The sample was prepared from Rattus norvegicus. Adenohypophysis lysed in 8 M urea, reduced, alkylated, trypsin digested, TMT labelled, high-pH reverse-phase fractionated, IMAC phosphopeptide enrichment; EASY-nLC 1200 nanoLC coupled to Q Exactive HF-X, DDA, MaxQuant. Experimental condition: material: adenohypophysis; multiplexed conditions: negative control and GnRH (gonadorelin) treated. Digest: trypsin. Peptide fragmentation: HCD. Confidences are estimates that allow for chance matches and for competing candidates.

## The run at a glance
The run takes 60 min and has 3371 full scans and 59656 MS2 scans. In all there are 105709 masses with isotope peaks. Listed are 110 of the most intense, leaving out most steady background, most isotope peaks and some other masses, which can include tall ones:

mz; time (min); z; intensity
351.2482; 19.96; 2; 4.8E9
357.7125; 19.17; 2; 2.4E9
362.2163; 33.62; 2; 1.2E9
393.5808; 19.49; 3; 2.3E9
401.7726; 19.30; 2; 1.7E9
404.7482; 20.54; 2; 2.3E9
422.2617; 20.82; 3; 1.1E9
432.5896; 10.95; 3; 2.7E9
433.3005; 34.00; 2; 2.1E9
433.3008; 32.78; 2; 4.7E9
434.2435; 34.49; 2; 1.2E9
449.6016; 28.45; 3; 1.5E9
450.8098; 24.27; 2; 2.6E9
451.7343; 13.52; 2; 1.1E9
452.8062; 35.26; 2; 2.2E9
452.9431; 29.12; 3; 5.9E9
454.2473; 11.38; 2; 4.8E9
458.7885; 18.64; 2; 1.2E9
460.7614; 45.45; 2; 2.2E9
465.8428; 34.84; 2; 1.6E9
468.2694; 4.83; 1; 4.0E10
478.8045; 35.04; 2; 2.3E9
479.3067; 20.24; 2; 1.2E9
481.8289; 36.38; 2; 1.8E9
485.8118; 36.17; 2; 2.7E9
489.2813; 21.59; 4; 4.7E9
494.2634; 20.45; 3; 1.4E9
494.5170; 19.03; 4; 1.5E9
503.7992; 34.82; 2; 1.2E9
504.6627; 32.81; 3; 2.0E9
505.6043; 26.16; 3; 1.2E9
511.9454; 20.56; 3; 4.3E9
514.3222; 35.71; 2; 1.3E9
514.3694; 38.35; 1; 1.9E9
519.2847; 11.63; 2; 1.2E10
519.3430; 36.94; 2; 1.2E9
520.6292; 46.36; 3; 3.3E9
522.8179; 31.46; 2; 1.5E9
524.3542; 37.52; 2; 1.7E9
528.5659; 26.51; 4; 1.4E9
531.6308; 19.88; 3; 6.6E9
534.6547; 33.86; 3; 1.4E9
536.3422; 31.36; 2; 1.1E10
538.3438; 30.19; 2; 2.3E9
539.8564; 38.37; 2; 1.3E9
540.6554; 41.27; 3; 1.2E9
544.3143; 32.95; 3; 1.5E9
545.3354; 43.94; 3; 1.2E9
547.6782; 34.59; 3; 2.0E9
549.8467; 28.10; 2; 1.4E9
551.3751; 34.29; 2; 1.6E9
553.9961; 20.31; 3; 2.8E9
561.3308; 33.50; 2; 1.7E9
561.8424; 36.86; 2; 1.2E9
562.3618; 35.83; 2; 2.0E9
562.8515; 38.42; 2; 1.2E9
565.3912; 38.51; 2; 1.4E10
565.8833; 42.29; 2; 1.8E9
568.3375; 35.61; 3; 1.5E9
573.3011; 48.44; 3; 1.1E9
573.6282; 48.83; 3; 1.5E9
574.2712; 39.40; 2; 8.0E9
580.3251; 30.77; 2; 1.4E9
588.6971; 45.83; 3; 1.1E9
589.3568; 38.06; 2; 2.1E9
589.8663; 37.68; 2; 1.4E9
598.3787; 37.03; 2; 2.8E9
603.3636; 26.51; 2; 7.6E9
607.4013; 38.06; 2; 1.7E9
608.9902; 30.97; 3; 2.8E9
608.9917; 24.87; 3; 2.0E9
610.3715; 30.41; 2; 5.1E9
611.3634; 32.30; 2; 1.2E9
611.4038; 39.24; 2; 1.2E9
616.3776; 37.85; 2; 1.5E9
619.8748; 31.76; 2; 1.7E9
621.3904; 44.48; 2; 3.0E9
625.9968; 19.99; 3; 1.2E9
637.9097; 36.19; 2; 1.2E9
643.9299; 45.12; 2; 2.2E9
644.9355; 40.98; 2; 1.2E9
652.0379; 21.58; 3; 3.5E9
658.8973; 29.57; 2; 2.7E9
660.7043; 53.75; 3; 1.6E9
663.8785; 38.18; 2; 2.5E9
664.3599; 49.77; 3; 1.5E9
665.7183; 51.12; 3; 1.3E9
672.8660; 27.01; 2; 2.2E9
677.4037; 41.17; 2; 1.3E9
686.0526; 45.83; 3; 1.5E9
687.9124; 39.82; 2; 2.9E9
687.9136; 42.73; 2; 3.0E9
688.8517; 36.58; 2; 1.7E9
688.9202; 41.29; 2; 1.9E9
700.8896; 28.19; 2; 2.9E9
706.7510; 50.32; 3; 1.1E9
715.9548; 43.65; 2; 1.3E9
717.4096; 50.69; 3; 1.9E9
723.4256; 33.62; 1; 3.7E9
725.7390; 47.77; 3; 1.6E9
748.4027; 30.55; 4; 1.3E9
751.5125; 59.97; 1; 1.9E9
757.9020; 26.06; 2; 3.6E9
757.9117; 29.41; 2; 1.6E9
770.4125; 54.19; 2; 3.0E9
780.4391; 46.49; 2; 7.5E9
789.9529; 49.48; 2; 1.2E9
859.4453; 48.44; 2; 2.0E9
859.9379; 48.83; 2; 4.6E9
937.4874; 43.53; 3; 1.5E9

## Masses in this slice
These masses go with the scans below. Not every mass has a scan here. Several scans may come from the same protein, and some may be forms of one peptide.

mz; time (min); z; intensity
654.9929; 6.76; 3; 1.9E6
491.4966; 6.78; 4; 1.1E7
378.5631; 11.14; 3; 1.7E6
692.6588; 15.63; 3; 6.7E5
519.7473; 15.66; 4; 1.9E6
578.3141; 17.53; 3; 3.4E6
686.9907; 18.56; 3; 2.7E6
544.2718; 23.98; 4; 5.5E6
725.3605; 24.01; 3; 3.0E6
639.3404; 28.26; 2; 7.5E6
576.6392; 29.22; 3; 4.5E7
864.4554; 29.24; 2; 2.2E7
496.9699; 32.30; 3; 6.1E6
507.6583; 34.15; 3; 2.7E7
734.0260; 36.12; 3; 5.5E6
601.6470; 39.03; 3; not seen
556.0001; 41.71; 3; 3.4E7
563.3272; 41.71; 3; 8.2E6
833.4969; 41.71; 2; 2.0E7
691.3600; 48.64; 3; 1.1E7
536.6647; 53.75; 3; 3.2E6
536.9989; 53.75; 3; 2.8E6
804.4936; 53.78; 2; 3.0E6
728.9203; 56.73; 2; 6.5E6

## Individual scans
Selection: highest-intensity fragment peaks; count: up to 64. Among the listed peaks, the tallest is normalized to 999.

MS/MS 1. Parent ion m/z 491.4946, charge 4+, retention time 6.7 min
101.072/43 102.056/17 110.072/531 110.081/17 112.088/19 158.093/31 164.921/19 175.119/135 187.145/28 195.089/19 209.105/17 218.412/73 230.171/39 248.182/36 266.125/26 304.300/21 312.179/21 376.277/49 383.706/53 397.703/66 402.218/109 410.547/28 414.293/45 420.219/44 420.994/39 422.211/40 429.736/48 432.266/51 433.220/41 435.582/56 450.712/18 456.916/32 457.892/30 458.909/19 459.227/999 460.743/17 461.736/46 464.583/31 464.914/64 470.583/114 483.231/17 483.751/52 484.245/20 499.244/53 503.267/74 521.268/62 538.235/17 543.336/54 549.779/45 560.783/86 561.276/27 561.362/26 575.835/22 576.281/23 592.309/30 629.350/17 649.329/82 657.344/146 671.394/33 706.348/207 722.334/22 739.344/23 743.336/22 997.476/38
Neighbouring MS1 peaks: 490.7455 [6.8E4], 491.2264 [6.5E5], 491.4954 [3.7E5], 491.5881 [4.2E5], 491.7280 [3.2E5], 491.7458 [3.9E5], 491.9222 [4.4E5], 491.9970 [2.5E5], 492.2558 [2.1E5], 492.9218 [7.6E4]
Proposed sequence: (+229.16)-GDTPGHATPGHGGATSSAR
Confidence: 0.99
Lower-ranked matches: none
Protein: Splicing factor 3B subunit 1 (Sf3b1, G3V7T6)
Annotated peaks:
110.072	immonium H
112.088	immonium R-NH3
158.093	y1-NH3
175.119	y1
195.089	internal GH
209.105	internal HA
230.171	tag ion
266.125	internal GHA
397.703	b6^2
402.218	b2
420.219	y4
422.211	y9^2
433.220	b7^2
450.712	y10^2
457.892	b13^3
483.751	b8^2
499.244	y11^2
503.267	b3
521.268	y5
560.783	b10^2
561.276	internal PGHATP
576.281	y13-H2O^2
592.309	y6
629.350	a5
649.329	y7
657.344	b5
706.348	y8
722.334	y16-NH3^2
997.476	y11

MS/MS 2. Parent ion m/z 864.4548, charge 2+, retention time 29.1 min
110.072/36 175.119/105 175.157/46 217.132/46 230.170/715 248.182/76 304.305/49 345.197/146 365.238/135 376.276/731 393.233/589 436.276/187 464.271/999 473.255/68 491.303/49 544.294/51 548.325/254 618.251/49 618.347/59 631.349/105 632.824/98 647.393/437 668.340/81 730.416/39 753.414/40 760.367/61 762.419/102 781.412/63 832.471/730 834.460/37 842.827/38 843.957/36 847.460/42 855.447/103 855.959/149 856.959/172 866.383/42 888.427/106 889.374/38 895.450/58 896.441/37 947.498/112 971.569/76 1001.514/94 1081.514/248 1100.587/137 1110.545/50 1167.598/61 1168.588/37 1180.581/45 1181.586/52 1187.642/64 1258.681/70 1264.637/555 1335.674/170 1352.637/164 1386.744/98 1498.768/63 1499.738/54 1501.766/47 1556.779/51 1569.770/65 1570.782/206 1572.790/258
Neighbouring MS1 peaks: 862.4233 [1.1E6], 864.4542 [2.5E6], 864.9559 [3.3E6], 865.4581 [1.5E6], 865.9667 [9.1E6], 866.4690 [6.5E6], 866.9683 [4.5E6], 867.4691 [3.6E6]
Proposed sequence: (+229.16)-YAPGYNADVGDK(+229.16)
Confidence: 0.99
Lower-ranked matches: none
Protein: NADH dehydrogenase [ubiquinone] 1 alpha subcomplex subunit 10, mitochondrial (Ndufa10, Q561S0)
Annotated peaks:
230.170	tag ion
365.238	a1
376.276	y1
393.233	b1
436.276	a2
464.271	b2
491.303	y2
548.325	y3
618.251	internal PGYNAD
618.347	b4
632.824	y10^2
647.393	y4
668.340	y11^2
753.414	a5
762.419	y5
781.412	b5
855.447	precursor-H2O^2
895.450	b6
947.498	y7
1081.514	b8
1180.581	b9
1181.586	b9 M+1
1264.637	y10
1335.674	y11
1352.637	b11

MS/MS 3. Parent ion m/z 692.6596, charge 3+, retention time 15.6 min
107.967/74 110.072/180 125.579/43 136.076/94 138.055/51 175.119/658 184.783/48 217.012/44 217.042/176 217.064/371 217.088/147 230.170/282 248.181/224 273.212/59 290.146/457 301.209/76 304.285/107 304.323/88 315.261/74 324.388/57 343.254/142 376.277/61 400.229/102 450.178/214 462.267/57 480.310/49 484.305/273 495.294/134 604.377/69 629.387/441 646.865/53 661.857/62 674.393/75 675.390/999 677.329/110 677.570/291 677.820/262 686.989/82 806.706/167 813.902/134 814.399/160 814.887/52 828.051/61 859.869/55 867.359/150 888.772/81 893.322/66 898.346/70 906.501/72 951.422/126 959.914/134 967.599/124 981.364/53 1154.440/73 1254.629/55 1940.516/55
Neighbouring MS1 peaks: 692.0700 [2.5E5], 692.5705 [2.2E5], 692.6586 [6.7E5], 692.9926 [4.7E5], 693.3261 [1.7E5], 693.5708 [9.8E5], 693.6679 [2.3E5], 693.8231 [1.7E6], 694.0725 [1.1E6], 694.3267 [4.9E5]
Proposed sequence: (+229.16)-IHTGERPYAC(+57.02)PDC(+57.02)DR
Confidence: 0.99
Lower-ranked matches: none
Protein: DNA-binding protein REPIN1 (Repin1, Q68H95)
Annotated peaks:
110.072	immonium H
136.076	immonium Y
175.119	y1
230.170	tag ion
290.146	y2
315.261	a1
343.254	b1
450.178	y3
462.267	b6^2
480.310	b2
686.989	precursor-NH3^3
813.902	b12^2
814.399	b12^2 M+1
867.359	y14^2
893.322	y7
906.501	b6-NH3
951.422	b14^2

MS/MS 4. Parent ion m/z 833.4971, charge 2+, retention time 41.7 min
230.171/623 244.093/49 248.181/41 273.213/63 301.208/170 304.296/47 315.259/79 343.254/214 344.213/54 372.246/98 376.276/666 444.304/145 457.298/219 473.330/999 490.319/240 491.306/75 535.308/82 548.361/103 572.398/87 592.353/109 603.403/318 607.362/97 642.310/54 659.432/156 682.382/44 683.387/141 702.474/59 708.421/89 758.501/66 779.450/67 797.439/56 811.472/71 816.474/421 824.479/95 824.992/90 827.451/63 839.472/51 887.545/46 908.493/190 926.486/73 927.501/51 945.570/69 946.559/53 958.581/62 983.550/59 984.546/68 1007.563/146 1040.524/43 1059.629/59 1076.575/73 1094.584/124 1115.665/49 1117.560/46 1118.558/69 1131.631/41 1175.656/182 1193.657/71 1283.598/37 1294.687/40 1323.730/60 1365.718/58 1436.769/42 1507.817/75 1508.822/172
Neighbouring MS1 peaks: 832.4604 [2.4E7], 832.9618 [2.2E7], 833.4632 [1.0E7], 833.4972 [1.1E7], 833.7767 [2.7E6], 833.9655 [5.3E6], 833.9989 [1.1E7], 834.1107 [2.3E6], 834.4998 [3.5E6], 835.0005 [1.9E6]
Proposed sequence: (+229.16)-LTYTAEVSVPK(+229.16)
Confidence: 0.99
Lower-ranked matches: none
Protein: Leukotriene A-4 hydrolase (Lta4h, P30349)
Annotated peaks:
230.171	tag ion
315.259	a1
343.254	b1
376.276	y1
444.304	b2
473.330	y2
572.398	y3
607.362	b3
659.432	y4
708.421	b4
758.501	y5
779.450	b5
824.479	precursor-H2O^2
824.992	precursor-NH3^2
887.545	y6
908.493	b6
958.581	y7
1007.563	b7
1059.629	y8
1076.575	b8-H2O
1094.584	b8
1175.656	b9-H2O
1193.657	b9
1323.730	y10
Another precursor seems to contribute: (+229.16)-NLPENENNETGLENVINK(+229.16)/3 at m/z 833.78, with b2 457.298, y2 490.319, y3 603.403, y4 702.474, b5 797.439, b7 1040.524, y8 1115.665

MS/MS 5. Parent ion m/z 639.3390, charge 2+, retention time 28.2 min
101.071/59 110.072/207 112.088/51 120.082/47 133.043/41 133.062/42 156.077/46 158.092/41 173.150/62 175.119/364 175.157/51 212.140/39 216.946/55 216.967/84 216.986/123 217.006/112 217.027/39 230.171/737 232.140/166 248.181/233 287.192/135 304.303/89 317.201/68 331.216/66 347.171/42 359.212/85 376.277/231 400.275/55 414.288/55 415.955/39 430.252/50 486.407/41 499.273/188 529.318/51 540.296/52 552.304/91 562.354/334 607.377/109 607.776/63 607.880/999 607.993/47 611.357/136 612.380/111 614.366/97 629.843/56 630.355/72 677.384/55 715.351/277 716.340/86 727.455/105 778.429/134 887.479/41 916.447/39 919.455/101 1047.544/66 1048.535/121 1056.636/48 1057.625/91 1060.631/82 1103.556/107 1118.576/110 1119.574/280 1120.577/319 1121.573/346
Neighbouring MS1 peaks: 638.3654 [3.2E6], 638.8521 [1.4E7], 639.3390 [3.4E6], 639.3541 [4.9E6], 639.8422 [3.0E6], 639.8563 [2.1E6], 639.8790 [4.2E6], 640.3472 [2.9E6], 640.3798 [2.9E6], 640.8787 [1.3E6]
Proposed sequence: (+229.16)-EALALC(+57.02)TDR
Confidence: 0.90
Lower-ranked matches: none
Protein: DDHD domain containing 2 (Ddhd2, D3ZJ91)
Annotated peaks:
112.088	immonium R-NH3
133.043	immonium C(cam)
158.092	y1-NH3
175.119	y1
230.171	tag ion
331.216	a1
359.212	b1
430.252	b2
614.366	b4
727.455	b5
887.479	b6
919.455	y8
1103.556	b8

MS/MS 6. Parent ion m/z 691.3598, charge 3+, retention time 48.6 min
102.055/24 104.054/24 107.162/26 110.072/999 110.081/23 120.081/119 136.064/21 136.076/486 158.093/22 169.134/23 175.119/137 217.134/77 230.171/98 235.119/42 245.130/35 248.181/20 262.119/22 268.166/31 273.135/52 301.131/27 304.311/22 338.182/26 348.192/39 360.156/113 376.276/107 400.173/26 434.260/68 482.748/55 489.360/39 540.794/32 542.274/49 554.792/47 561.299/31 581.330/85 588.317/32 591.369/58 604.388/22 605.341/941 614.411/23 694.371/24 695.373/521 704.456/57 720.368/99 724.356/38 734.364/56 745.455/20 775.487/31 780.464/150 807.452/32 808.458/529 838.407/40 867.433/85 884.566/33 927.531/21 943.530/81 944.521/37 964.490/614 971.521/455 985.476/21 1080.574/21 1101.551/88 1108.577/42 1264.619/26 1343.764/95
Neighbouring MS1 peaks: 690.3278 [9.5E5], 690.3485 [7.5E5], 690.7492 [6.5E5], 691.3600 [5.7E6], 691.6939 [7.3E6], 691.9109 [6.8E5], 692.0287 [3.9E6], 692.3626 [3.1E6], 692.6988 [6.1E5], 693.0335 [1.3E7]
Proposed sequence: (+229.16)-GFFNIYHPFDPVAYR
Confidence: 0.99
Lower-ranked matches: none
Protein: DDHD domain containing 2 (Ddhd2, D3ZJ91)
Annotated peaks:
110.072	immonium H
120.081	immonium F
136.076	immonium Y
158.093	y1-NH3
175.119	y1
217.134	internal PF-CO
230.171	tag ion
235.119	internal HP
245.130	internal PF
262.119	internal FN
268.166	internal PVA
273.135	internal YH-CO
301.131	internal YH
338.182	y2
360.156	internal PFD
434.260	b2
482.748	y8^2
542.274	y9-H2O^2
554.792	b7^2
581.330	b3
588.317	y5-NH3
605.341	y5
695.373	b4
720.368	y6
734.364	b10^2
780.464	a5
808.458	b5
867.433	y7
943.530	a6
964.490	y8
971.521	b6
1101.551	y9
1108.577	b7
1264.619	y10

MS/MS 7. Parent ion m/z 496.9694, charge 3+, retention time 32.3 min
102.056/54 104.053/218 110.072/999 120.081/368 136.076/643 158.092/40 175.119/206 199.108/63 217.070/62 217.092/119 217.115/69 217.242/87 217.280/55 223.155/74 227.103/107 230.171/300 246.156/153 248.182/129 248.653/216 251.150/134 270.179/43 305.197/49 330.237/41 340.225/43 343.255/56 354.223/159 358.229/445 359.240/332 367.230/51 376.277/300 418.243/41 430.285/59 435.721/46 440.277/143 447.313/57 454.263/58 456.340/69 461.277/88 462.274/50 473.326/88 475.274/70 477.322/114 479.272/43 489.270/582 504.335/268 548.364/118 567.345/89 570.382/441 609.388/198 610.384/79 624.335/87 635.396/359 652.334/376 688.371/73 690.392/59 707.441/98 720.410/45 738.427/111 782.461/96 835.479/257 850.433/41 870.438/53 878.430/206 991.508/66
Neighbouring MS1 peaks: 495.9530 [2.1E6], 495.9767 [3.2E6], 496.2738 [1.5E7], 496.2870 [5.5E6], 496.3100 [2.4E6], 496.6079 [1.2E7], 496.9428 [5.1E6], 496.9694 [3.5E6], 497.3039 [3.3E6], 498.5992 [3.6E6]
Proposed sequence: (+229.16)-ILNHFSATK(+229.16)
Confidence: 0.99
Lower-ranked matches: none
Protein: DDHD domain containing 2 (Ddhd2, D3ZJ91)
Annotated peaks:
110.072	immonium H
120.081	immonium F
230.171	tag ion
343.255	b1
354.223	b4^2
376.277	y1
456.340	b2
462.274	b6-H2O^2
477.322	y2
548.364	y3
570.382	b3
635.396	y4
707.441	b4
782.461	y5

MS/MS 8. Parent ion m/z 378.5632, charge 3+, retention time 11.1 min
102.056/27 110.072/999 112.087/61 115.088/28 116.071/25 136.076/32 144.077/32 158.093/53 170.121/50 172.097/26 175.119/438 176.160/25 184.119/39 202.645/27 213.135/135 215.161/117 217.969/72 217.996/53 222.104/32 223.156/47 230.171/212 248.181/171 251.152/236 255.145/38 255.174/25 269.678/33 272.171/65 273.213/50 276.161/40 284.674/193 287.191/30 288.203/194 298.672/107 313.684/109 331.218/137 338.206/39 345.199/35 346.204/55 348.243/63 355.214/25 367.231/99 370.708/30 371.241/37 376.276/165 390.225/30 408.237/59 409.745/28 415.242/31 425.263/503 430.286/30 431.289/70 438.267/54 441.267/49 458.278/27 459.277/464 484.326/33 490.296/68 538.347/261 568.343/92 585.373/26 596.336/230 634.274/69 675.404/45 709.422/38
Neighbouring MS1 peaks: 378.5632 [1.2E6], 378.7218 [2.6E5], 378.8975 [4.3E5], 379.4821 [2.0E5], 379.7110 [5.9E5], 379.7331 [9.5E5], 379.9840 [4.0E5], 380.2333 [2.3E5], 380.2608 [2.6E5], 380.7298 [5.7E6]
Proposed sequence: (+229.16)-TQHLHLR
Confidence: 0.99
Lower-ranked matches: none
Protein: Leukotriene A-4 hydrolase (Lta4h, P30349)
Annotated peaks:
110.072	immonium H
112.087	immonium R-NH3
158.093	y1-NH3
175.119	y1
213.135	y3^2
223.156	internal HL-CO
230.171	tag ion
251.152	internal HL
269.678	y4^2
288.203	y2
298.672	b3^2
331.218	b1
338.206	y5^2
355.214	b4^2
408.237	y3-NH3
425.263	y3
441.267	b2-H2O
459.277	b2
538.347	y4
568.343	a3
596.336	b3
675.404	y5
709.422	b4

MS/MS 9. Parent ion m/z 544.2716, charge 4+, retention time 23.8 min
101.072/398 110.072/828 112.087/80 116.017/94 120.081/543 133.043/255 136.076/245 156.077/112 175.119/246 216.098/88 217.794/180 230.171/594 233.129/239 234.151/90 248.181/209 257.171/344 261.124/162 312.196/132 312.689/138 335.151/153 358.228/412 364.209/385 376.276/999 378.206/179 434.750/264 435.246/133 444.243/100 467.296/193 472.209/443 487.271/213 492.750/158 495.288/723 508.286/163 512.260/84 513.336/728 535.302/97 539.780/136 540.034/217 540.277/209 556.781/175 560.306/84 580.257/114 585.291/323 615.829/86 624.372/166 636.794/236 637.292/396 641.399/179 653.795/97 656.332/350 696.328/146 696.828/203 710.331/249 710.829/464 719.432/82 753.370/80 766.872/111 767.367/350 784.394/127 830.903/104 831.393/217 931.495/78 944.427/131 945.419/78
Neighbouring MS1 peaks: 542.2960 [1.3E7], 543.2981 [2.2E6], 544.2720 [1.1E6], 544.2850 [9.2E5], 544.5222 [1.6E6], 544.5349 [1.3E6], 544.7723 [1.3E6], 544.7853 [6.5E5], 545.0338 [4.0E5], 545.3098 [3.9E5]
Proposed sequence: (+229.16)-QHPYLFSQC(+57.02)QAIHC(+57.02)R
Confidence: 0.99
Lower-ranked matches: none
Protein: Leukotriene A-4 hydrolase (Lta4h, P30349)
Annotated peaks:
101.072	immonium Q
110.072	immonium H
112.087	immonium R-NH3
120.081	immonium F
133.043	immonium C(cam)
136.076	immonium Y
175.119	y1
216.098	internal SQ
230.171	tag ion
233.129	internal PY-CO
261.124	internal PY
335.151	y2
358.228	b1
378.206	b4^2
434.750	b5^2
467.296	a2
472.209	y3
495.288	b2
508.286	b6^2
580.257	y9^2
585.291	y4
615.829	b8^2
653.795	y10^2
656.332	y5
710.331	y11^2
767.367	y6-NH3
784.394	y6
831.393	y13-H2O^2
944.427	y7

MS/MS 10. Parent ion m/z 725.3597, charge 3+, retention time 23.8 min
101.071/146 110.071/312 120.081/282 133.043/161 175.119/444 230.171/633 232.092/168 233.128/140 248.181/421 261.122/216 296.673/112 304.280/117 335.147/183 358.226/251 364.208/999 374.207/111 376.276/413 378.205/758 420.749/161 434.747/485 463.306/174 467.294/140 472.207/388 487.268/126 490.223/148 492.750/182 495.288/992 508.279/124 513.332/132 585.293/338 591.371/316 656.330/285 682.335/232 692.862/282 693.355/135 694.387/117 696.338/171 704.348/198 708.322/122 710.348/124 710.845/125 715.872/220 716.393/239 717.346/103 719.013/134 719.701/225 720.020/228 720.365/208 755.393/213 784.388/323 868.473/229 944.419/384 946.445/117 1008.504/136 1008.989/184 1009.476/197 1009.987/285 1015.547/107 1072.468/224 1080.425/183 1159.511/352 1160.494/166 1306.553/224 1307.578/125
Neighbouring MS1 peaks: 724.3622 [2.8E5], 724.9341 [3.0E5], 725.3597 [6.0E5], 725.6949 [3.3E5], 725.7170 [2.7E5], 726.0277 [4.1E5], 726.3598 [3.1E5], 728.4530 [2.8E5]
Same neutral mass as scan 9, in a different charge state and at about the same time. Shared peaks include scan 9's y1, y2, y3, y4, y5, y6, y7 and y11^2.
Proposed sequence: (+229.16)-QHPYLFSQC(+57.02)QAIHC(+57.02)R
Confidence: 0.99
Lower-ranked matches: none
Protein: Leukotriene A-4 hydrolase (Lta4h, P30349)
Annotated peaks:
101.071	immonium Q
110.071	immonium H
120.081	immonium F
133.043	immonium C(cam)
175.119	y1
230.171	tag ion
233.128	internal PY-CO
261.122	internal PY
296.673	b3^2
335.147	y2
358.226	b1
374.207	internal PYL
378.205	b4^2
434.747	b5^2
467.294	a2
472.207	y3
495.288	b2
508.279	b6^2
585.293	y4
656.330	y5
710.348	y11^2
710.845	y11^2 M+1
755.393	b4
784.388	y6
868.473	b5
944.419	y7
1015.547	b6
1072.468	y8
1159.511	y9
1306.553	y10

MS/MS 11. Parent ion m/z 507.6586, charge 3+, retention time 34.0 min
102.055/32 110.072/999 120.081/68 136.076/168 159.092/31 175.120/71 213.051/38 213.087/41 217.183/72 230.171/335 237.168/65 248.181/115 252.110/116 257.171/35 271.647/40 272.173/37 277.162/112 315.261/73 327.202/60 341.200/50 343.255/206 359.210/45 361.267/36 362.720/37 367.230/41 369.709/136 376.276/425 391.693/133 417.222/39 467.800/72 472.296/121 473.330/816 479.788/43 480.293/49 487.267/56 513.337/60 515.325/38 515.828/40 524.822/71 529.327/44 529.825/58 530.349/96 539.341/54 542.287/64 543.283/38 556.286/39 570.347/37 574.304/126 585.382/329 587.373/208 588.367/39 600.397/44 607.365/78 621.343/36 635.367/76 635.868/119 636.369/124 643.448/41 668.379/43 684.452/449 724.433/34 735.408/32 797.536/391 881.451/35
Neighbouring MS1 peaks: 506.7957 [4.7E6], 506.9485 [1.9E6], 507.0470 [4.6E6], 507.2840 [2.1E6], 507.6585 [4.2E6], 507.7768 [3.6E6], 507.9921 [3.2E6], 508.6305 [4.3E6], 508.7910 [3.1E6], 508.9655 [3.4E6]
Proposed sequence: (+229.16)-EIIVLHNPK(+229.16)
Confidence: 0.99
Lower-ranked matches: none
Protein: DDHD domain containing 2 (Ddhd2, D3ZJ91)
Annotated peaks:
102.055	immonium E
110.072	immonium H
230.171	tag ion
237.168	y2^2
252.110	internal HN
359.210	b1
362.720	y4^2
376.276	y1
467.800	b6^2
472.296	b2
473.330	y2
524.822	b7^2
570.347	y3-NH3
585.382	b3
587.373	y3
684.452	b4
724.433	y4
797.536	b5

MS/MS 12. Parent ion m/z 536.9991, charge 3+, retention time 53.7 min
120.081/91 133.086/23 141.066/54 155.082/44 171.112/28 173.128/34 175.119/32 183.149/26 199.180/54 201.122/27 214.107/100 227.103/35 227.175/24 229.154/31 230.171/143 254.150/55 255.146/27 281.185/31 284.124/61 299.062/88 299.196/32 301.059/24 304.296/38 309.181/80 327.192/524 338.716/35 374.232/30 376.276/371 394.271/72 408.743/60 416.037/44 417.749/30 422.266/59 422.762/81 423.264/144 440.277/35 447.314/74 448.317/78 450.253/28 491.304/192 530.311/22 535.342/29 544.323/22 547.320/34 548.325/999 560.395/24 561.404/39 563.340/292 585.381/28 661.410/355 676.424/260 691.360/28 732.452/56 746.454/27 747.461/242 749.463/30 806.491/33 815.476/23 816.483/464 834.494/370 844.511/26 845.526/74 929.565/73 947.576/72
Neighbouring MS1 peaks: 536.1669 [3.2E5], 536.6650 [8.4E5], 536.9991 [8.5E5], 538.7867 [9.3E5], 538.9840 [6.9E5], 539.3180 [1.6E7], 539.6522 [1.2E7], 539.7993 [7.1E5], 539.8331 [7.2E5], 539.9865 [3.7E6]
Proposed sequence: (+229.16)-YGLLASILGDK(+229.16) at M+1
Confidence: 0.99
Lower-ranked matches: none
Protein: NADH dehydrogenase [ubiquinone] 1 alpha subcomplex subunit 10, mitochondrial (Ndufa10, Q561S0)
Annotated peaks:
171.112	internal GL
173.128	internal SI-CO
199.180	internal LL-CO
201.122	internal SI
227.175	internal LL
230.171	tag ion
376.276	y1
450.253	b2
491.304	y2
530.311	y3-H2O
535.342	a3
548.325	y3
563.340	b3
661.410	y4
676.424	b4
747.461	b5
816.483	b6-H2O
834.494	b6
929.565	b7-H2O
947.576	b7

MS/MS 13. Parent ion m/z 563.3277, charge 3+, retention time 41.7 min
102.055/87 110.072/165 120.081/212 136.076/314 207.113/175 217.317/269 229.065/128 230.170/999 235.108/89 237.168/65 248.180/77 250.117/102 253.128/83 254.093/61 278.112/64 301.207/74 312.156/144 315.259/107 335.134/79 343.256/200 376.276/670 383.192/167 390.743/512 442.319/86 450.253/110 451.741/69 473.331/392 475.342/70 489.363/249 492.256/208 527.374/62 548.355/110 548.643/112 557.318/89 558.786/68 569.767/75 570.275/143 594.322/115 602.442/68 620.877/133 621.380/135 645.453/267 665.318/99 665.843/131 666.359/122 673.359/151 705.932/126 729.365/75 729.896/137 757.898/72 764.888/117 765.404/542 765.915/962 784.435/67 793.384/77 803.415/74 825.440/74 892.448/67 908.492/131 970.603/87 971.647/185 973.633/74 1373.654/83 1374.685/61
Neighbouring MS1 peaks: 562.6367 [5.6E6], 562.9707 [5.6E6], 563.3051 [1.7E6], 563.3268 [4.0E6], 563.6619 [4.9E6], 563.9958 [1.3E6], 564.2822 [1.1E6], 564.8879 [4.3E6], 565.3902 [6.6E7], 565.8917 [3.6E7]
Proposed sequence: no confident match

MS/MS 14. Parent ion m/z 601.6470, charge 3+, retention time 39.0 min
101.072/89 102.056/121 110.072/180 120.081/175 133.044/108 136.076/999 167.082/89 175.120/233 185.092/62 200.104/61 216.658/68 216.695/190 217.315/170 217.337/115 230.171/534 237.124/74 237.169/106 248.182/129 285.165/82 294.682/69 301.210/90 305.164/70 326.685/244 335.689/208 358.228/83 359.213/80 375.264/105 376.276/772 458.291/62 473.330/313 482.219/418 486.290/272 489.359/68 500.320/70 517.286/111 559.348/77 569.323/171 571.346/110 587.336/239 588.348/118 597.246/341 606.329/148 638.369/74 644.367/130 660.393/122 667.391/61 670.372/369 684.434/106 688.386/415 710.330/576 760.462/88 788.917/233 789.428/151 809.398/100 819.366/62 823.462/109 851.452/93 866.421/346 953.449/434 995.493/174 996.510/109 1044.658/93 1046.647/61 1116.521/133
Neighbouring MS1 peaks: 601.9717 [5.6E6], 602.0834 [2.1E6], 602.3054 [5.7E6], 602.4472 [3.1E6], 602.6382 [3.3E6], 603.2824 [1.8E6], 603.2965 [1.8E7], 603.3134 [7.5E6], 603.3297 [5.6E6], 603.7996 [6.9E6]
Proposed sequence: unidentified
Part of the spectrum fits: (+229.16)-AGQTTYSGVIDC(+57.02)FR/3 at m/z 601.97, with y1 175.120, b2 358.228, y3 482.219, b3 486.290, b4 587.336, y4 597.246, b5 688.386, y5 710.330, y6 809.398, y7 866.421, y8 953.449, b8 995.493, y9 1116.521

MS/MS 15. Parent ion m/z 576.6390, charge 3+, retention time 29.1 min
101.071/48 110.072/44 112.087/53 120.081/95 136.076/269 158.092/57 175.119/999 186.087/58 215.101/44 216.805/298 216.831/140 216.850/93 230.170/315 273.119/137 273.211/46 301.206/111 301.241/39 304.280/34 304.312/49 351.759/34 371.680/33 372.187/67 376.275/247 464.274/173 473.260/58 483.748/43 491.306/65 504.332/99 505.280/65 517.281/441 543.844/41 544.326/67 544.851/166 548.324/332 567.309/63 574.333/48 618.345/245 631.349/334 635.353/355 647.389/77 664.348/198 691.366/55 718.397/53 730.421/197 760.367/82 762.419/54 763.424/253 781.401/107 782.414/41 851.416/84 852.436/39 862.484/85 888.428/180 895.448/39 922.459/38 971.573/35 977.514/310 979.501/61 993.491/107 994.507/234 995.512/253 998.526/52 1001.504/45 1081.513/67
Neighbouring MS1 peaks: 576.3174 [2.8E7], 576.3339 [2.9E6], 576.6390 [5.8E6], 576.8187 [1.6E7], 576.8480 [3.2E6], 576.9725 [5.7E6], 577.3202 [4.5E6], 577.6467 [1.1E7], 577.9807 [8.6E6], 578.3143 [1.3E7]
Same neutral mass as scan 2, in a different charge state and at about the same time. Recurring here: that scan's b5, b6, b8, y1, y2, y3, y4 and y5.
Proposed sequence: (+229.16)-YAPGYNADVGDK(+229.16)
Confidence: 0.99
Lower-ranked matches: none
Protein: NADH dehydrogenase [ubiquinone] 1 alpha subcomplex subunit 10, mitochondrial (Ndufa10, Q561S0)
Annotated peaks:
136.076	immonium Y
230.170	tag ion
376.275	y1
464.274	b2
491.306	y2
548.324	y3
618.345	b4
647.389	y4
762.419	y5
781.401	b5
895.448	b6
1081.513	b8
Another precursor seems to contribute: (+229.16)-ATDFVVDR/2 at m/z 576.32, with y1 175.119, b3 517.281, y5 635.353, b4 664.348, b6 862.484, b7 977.514

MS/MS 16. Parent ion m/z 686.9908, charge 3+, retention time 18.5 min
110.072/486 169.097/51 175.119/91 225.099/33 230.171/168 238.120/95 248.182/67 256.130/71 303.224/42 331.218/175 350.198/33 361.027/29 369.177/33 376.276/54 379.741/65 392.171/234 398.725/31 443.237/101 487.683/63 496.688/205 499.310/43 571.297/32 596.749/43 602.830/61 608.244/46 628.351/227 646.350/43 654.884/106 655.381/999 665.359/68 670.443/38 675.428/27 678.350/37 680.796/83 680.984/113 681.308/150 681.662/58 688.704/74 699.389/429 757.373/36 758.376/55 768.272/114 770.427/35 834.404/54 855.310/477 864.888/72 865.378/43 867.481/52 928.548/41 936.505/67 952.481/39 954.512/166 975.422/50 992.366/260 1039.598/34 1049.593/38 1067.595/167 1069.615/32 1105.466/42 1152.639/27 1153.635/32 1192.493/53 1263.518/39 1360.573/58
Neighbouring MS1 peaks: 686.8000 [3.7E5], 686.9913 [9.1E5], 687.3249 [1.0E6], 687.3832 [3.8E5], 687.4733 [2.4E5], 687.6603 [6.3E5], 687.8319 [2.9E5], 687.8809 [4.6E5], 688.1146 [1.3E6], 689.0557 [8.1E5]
Proposed sequence: (+229.16)-TPAEAPASLHSC(+57.02)TDC(+57.02)GR
Confidence: 0.99
Lower-ranked matches: none
Protein: DNA-binding protein REPIN1 (Repin1, Q68H95)
Annotated peaks:
110.072	immonium H
169.097	internal PA
175.119	y1
225.099	internal HS
230.171	tag ion
238.120	internal PAS-H2O
256.130	internal PAS
303.224	a1
331.218	b1
369.177	internal PAEA
392.171	y3
487.683	y8-H2O^2
496.688	y8^2
499.310	b3
596.749	y10^2
602.830	b10^2
608.244	y5
628.351	b4
646.350	b11^2
680.796	y12^2
680.984	precursor-H2O^3
681.308	precursor-NH3^3
699.389	b5
768.272	y6
834.404	b14^2
855.310	y7
864.888	y16^2
867.481	b7
936.505	b8-H2O
954.512	b8
992.366	y8
1039.598	a9
1049.593	b9-H2O
1067.595	b9
1105.466	y9
1192.493	y10
1263.518	y11
1360.573	y12

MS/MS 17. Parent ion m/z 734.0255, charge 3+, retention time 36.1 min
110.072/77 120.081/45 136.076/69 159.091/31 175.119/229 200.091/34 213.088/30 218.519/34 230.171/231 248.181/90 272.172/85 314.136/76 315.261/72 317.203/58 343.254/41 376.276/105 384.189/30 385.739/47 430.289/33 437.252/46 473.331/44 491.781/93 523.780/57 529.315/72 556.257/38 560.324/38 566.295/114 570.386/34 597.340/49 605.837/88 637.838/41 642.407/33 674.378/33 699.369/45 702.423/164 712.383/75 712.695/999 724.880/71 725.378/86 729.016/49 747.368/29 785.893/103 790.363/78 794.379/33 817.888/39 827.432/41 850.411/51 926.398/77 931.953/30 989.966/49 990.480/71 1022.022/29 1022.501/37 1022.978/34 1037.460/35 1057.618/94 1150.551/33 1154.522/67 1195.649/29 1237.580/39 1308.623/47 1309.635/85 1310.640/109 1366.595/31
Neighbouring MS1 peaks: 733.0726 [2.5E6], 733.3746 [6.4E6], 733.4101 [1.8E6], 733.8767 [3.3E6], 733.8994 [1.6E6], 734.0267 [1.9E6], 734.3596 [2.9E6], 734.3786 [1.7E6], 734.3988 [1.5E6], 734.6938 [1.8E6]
Proposed sequence: (+229.16)-ISTM(+15.99)RPDIDNMDEYVR
Confidence: 0.98
Lower-ranked matches: none
Protein: Splicing factor 3B subunit 1 (Sf3b1, G3V7T6)
Annotated peaks:
136.076	immonium Y
175.119	y1
230.171	tag ion
315.261	a1
343.254	b1
430.289	b2
437.252	y3
523.780	b7^2
566.295	y4
637.838	b9^2
712.695	precursor-CH4SO^3
817.888	b12^2
926.398	y7
1154.522	y9
1366.595	y11

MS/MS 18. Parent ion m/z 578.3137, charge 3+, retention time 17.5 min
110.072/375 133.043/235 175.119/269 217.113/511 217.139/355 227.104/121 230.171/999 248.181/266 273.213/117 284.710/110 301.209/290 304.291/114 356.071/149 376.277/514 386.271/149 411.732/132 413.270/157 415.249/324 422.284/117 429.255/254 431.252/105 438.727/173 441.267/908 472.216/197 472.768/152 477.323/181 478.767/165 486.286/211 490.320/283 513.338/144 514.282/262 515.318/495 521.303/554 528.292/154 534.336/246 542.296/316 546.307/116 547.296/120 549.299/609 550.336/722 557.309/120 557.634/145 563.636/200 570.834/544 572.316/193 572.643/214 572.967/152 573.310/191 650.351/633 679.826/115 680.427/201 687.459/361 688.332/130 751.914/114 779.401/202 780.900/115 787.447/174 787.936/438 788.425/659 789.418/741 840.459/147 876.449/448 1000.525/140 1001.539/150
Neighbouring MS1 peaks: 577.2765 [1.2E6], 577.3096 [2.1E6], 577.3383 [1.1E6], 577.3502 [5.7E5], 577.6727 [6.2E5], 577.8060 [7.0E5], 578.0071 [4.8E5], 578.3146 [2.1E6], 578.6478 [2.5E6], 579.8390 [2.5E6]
Proposed sequence: (+229.16)-RPITC(+57.02)PEC(+57.02)NK(+229.16)
Confidence: 0.99
Lower-ranked matches: none
Protein: DNA-binding protein REPIN1 (Repin1, Q68H95)
Annotated peaks:
133.043	immonium C(cam)
230.171	tag ion
376.277	y1
386.271	b1
438.727	y5^2
490.320	y2
542.296	b7^2
572.316	precursor-H2O^3
572.643	precursor-NH3^3
650.351	y3
680.427	b4-NH3
779.401	y4
840.459	b5-NH3
876.449	y5

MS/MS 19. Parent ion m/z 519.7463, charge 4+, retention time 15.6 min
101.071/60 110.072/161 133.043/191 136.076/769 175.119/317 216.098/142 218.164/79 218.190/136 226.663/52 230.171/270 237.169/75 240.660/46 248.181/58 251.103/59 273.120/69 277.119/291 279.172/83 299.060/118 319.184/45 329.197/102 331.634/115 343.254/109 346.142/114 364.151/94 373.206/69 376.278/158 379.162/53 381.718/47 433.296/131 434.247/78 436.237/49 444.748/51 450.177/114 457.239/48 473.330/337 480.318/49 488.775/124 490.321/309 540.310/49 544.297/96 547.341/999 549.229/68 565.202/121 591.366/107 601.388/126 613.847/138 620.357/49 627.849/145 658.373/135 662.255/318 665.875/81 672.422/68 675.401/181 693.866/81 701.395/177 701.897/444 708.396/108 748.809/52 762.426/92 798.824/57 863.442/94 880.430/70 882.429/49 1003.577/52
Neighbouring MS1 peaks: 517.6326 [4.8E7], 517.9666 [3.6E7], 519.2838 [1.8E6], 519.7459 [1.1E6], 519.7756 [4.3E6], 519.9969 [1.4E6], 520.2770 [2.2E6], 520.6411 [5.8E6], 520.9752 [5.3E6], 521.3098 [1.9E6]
The same neutral mass as scan 3, at another charge and at about the same time. The peaks in common include scan 3's b1, b2, y1 and y3.
Proposed sequence: (+229.16)-IHTGERPYAC(+57.02)PDC(+57.02)DR
Confidence: 0.99
Lower-ranked matches: none
Protein: DNA-binding protein REPIN1 (Repin1, Q68H95)
Annotated peaks:
110.072	immonium H
133.043	immonium C(cam)
136.076	immonium Y
175.119	y1
230.171	tag ion
240.660	b2^2
273.120	y2-NH3
331.634	y5^2
343.254	b1
450.177	y3
480.318	b2
565.202	y4
627.849	b9^2
662.255	y5
798.824	y13^2

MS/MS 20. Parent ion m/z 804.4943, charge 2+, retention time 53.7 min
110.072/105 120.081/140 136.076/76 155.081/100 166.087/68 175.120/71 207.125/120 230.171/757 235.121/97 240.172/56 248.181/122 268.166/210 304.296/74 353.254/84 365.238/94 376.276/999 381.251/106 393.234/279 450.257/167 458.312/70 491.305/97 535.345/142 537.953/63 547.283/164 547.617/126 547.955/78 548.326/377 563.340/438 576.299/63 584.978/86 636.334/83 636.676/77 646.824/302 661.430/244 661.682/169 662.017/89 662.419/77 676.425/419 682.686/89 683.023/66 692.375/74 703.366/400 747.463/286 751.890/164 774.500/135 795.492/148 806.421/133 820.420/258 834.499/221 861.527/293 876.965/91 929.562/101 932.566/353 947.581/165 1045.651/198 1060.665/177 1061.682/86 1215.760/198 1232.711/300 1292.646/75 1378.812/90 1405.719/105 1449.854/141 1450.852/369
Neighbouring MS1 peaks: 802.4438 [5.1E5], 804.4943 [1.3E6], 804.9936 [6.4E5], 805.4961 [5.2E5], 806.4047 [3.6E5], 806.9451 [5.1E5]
Proposed sequence: (+229.16)-YGLLASILGDK(+229.16)
Confidence: 0.99
Lower-ranked matches: none
Protein: NADH dehydrogenase [ubiquinone] 1 alpha subcomplex subunit 10, mitochondrial (Ndufa10, Q561S0)
Annotated peaks:
136.076	immonium Y
230.171	tag ion
365.238	a1
376.276	y1
393.234	b1
450.257	b2
491.305	y2
535.345	a3
548.326	y3
563.340	b3
676.425	b4
747.463	b5
774.500	y5
795.492	precursor-H2O^2
834.499	b6
861.527	y6
929.562	b7-H2O
932.566	y7
947.581	b7
1045.651	y8
1060.665	b8
1215.760	y10
1232.711	b10

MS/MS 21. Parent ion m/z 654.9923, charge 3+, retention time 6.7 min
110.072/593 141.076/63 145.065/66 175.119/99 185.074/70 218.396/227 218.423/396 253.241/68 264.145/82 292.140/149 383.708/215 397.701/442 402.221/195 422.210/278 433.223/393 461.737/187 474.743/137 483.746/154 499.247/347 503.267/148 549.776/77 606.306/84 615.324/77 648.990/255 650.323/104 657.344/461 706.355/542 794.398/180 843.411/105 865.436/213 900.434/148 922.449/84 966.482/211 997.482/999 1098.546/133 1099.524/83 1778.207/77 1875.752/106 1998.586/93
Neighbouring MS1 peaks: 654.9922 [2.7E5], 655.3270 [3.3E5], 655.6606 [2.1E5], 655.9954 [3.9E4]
The same neutral mass as scan 1, at another charge and at about the same time. The peaks in common include that scan's b6^2, b7^2, b8^2, y1, y8, y9^2, y11 and y11^2.
Proposed sequence: (+229.16)-GDTPGHATPGHGGATSSAR
Confidence: 0.99
Lower-ranked matches: none
Protein: Splicing factor 3B subunit 1 (Sf3b1, G3V7T6)
Annotated peaks:
110.072	immonium H
175.119	y1
292.140	internal PGH
397.701	b6^2
402.221	b2
422.210	y9^2
433.223	b7^2
474.743	b8-H2O^2
483.746	b8^2
499.247	y11^2
503.267	b3
549.776	y12^2
648.990	precursor-H2O^3
657.344	b5
706.355	y8
794.398	b6
843.411	y9
865.436	b7
900.434	y10
966.482	b8
997.482	y11
1098.546	y12

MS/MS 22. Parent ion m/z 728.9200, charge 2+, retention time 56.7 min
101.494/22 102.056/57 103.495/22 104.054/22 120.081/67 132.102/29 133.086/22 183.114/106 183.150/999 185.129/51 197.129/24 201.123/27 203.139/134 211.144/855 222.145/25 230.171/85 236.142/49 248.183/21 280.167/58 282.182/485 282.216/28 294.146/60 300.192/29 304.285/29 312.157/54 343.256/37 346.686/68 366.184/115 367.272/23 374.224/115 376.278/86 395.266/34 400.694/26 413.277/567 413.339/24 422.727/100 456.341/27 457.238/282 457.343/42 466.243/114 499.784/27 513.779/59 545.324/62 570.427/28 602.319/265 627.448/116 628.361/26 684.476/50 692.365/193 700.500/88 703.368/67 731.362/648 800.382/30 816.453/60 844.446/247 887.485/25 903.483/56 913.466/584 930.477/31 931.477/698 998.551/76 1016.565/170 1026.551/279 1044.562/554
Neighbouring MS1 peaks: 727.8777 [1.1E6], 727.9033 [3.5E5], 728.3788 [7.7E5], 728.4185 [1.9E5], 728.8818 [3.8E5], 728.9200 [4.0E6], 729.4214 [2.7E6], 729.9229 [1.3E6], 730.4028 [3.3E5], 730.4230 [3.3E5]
Proposed sequence: (+229.16)-GSPMEISLPIAL
Confidence: 0.99
Lower-ranked matches: none
Protein: Leukotriene A-4 hydrolase (Lta4h, P30349)
Annotated peaks:
102.056	immonium E
104.054	immonium M
132.102	y1
183.114	internal IS-H2O
183.150	internal LP-CO
185.129	y2-H2O
201.123	internal IS
203.139	y2
211.144	internal LP
230.171	tag ion
282.182	internal PIA
374.224	b2
395.266	y4-H2O
413.277	y4
602.319	b4
703.368	a5
731.362	b5
816.453	a6
844.446	b6
903.483	a7
913.466	b7-H2O
931.477	b7
1016.565	a8
1026.551	b8-H2O
1044.562	b8

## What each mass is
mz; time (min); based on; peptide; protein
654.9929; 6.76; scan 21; (+229.16)-GDTPGHATPGHGGATSSAR; Sf3b1
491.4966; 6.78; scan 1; (+229.16)-GDTPGHATPGHGGATSSAR; Sf3b1
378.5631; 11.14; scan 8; (+229.16)-TQHLHLR; Lta4h
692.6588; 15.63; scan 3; (+229.16)-IHTGERPYAC(+57.02)PDC(+57.02)DR; Repin1
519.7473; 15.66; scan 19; (+229.16)-IHTGERPYAC(+57.02)PDC(+57.02)DR; Repin1
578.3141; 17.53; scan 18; (+229.16)-RPITC(+57.02)PEC(+57.02)NK(+229.16); Repin1
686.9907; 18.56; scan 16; (+229.16)-TPAEAPASLHSC(+57.02)TDC(+57.02)GR; Repin1
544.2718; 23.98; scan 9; (+229.16)-QHPYLFSQC(+57.02)QAIHC(+57.02)R; Lta4h
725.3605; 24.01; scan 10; (+229.16)-QHPYLFSQC(+57.02)QAIHC(+57.02)R; Lta4h
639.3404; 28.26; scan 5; (+229.16)-EALALC(+57.02)TDR; Ddhd2
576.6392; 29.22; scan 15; (+229.16)-YAPGYNADVGDK(+229.16); Ndufa10
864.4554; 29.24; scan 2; (+229.16)-YAPGYNADVGDK(+229.16); Ndufa10
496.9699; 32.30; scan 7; (+229.16)-ILNHFSATK(+229.16); Ddhd2
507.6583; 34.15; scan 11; (+229.16)-EIIVLHNPK(+229.16); Ddhd2
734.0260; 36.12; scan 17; (+229.16)-ISTM(+15.99)RPDIDNMDEYVR; Sf3b1
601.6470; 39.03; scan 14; unknown; -
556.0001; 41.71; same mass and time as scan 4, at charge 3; (+229.16)-LTYTAEVSVPK(+229.16); Lta4h
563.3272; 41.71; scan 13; unknown; -
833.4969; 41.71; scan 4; (+229.16)-LTYTAEVSVPK(+229.16); Lta4h
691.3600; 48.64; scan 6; (+229.16)-GFFNIYHPFDPVAYR; Ddhd2
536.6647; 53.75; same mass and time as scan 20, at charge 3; (+229.16)-YGLLASILGDK(+229.16); Ndufa10
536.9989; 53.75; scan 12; (+229.16)-YGLLASILGDK(+229.16) at M+1; Ndufa10
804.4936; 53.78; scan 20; (+229.16)-YGLLASILGDK(+229.16); Ndufa10
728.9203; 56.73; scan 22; (+229.16)-GSPMEISLPIAL; Lta4h

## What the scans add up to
- Scans 1, 17 and 21: 2 peptides of Splicing factor 3B subunit 1 (Sf3b1, G3V7T6). These scans cover residues 271-289 and 610-625 of its 1304 residues.
- Scans 2, 12, 15 and 20: 2 peptides of NADH dehydrogenase [ubiquinone] 1 alpha subcomplex subunit 10, mitochondrial (Ndufa10, Q561S0). These scans cover residues 38-48 and 339-350 of its 355 residues.
- Scans 3, 16, 18 and 19: 3 peptides of DNA-binding protein REPIN1 (Repin1, Q68H95). These scans cover residues 139-148, 347-363 and 489-503 of its 548 residues.
- Scans 4, 8, 9, 10 and 22: 4 peptides of Leukotriene A-4 hydrolase (Lta4h, P30349). These scans cover residues 19-25, 84-95, 128-142 and 155-165 of its 611 residues.
- Scans 5, 6, 7 and 11: 4 peptides of DDHD domain containing 2 (Ddhd2, D3ZJ91). These scans cover residues 159-167, 414-422, 437-445 and 521-535 of its 699 residues.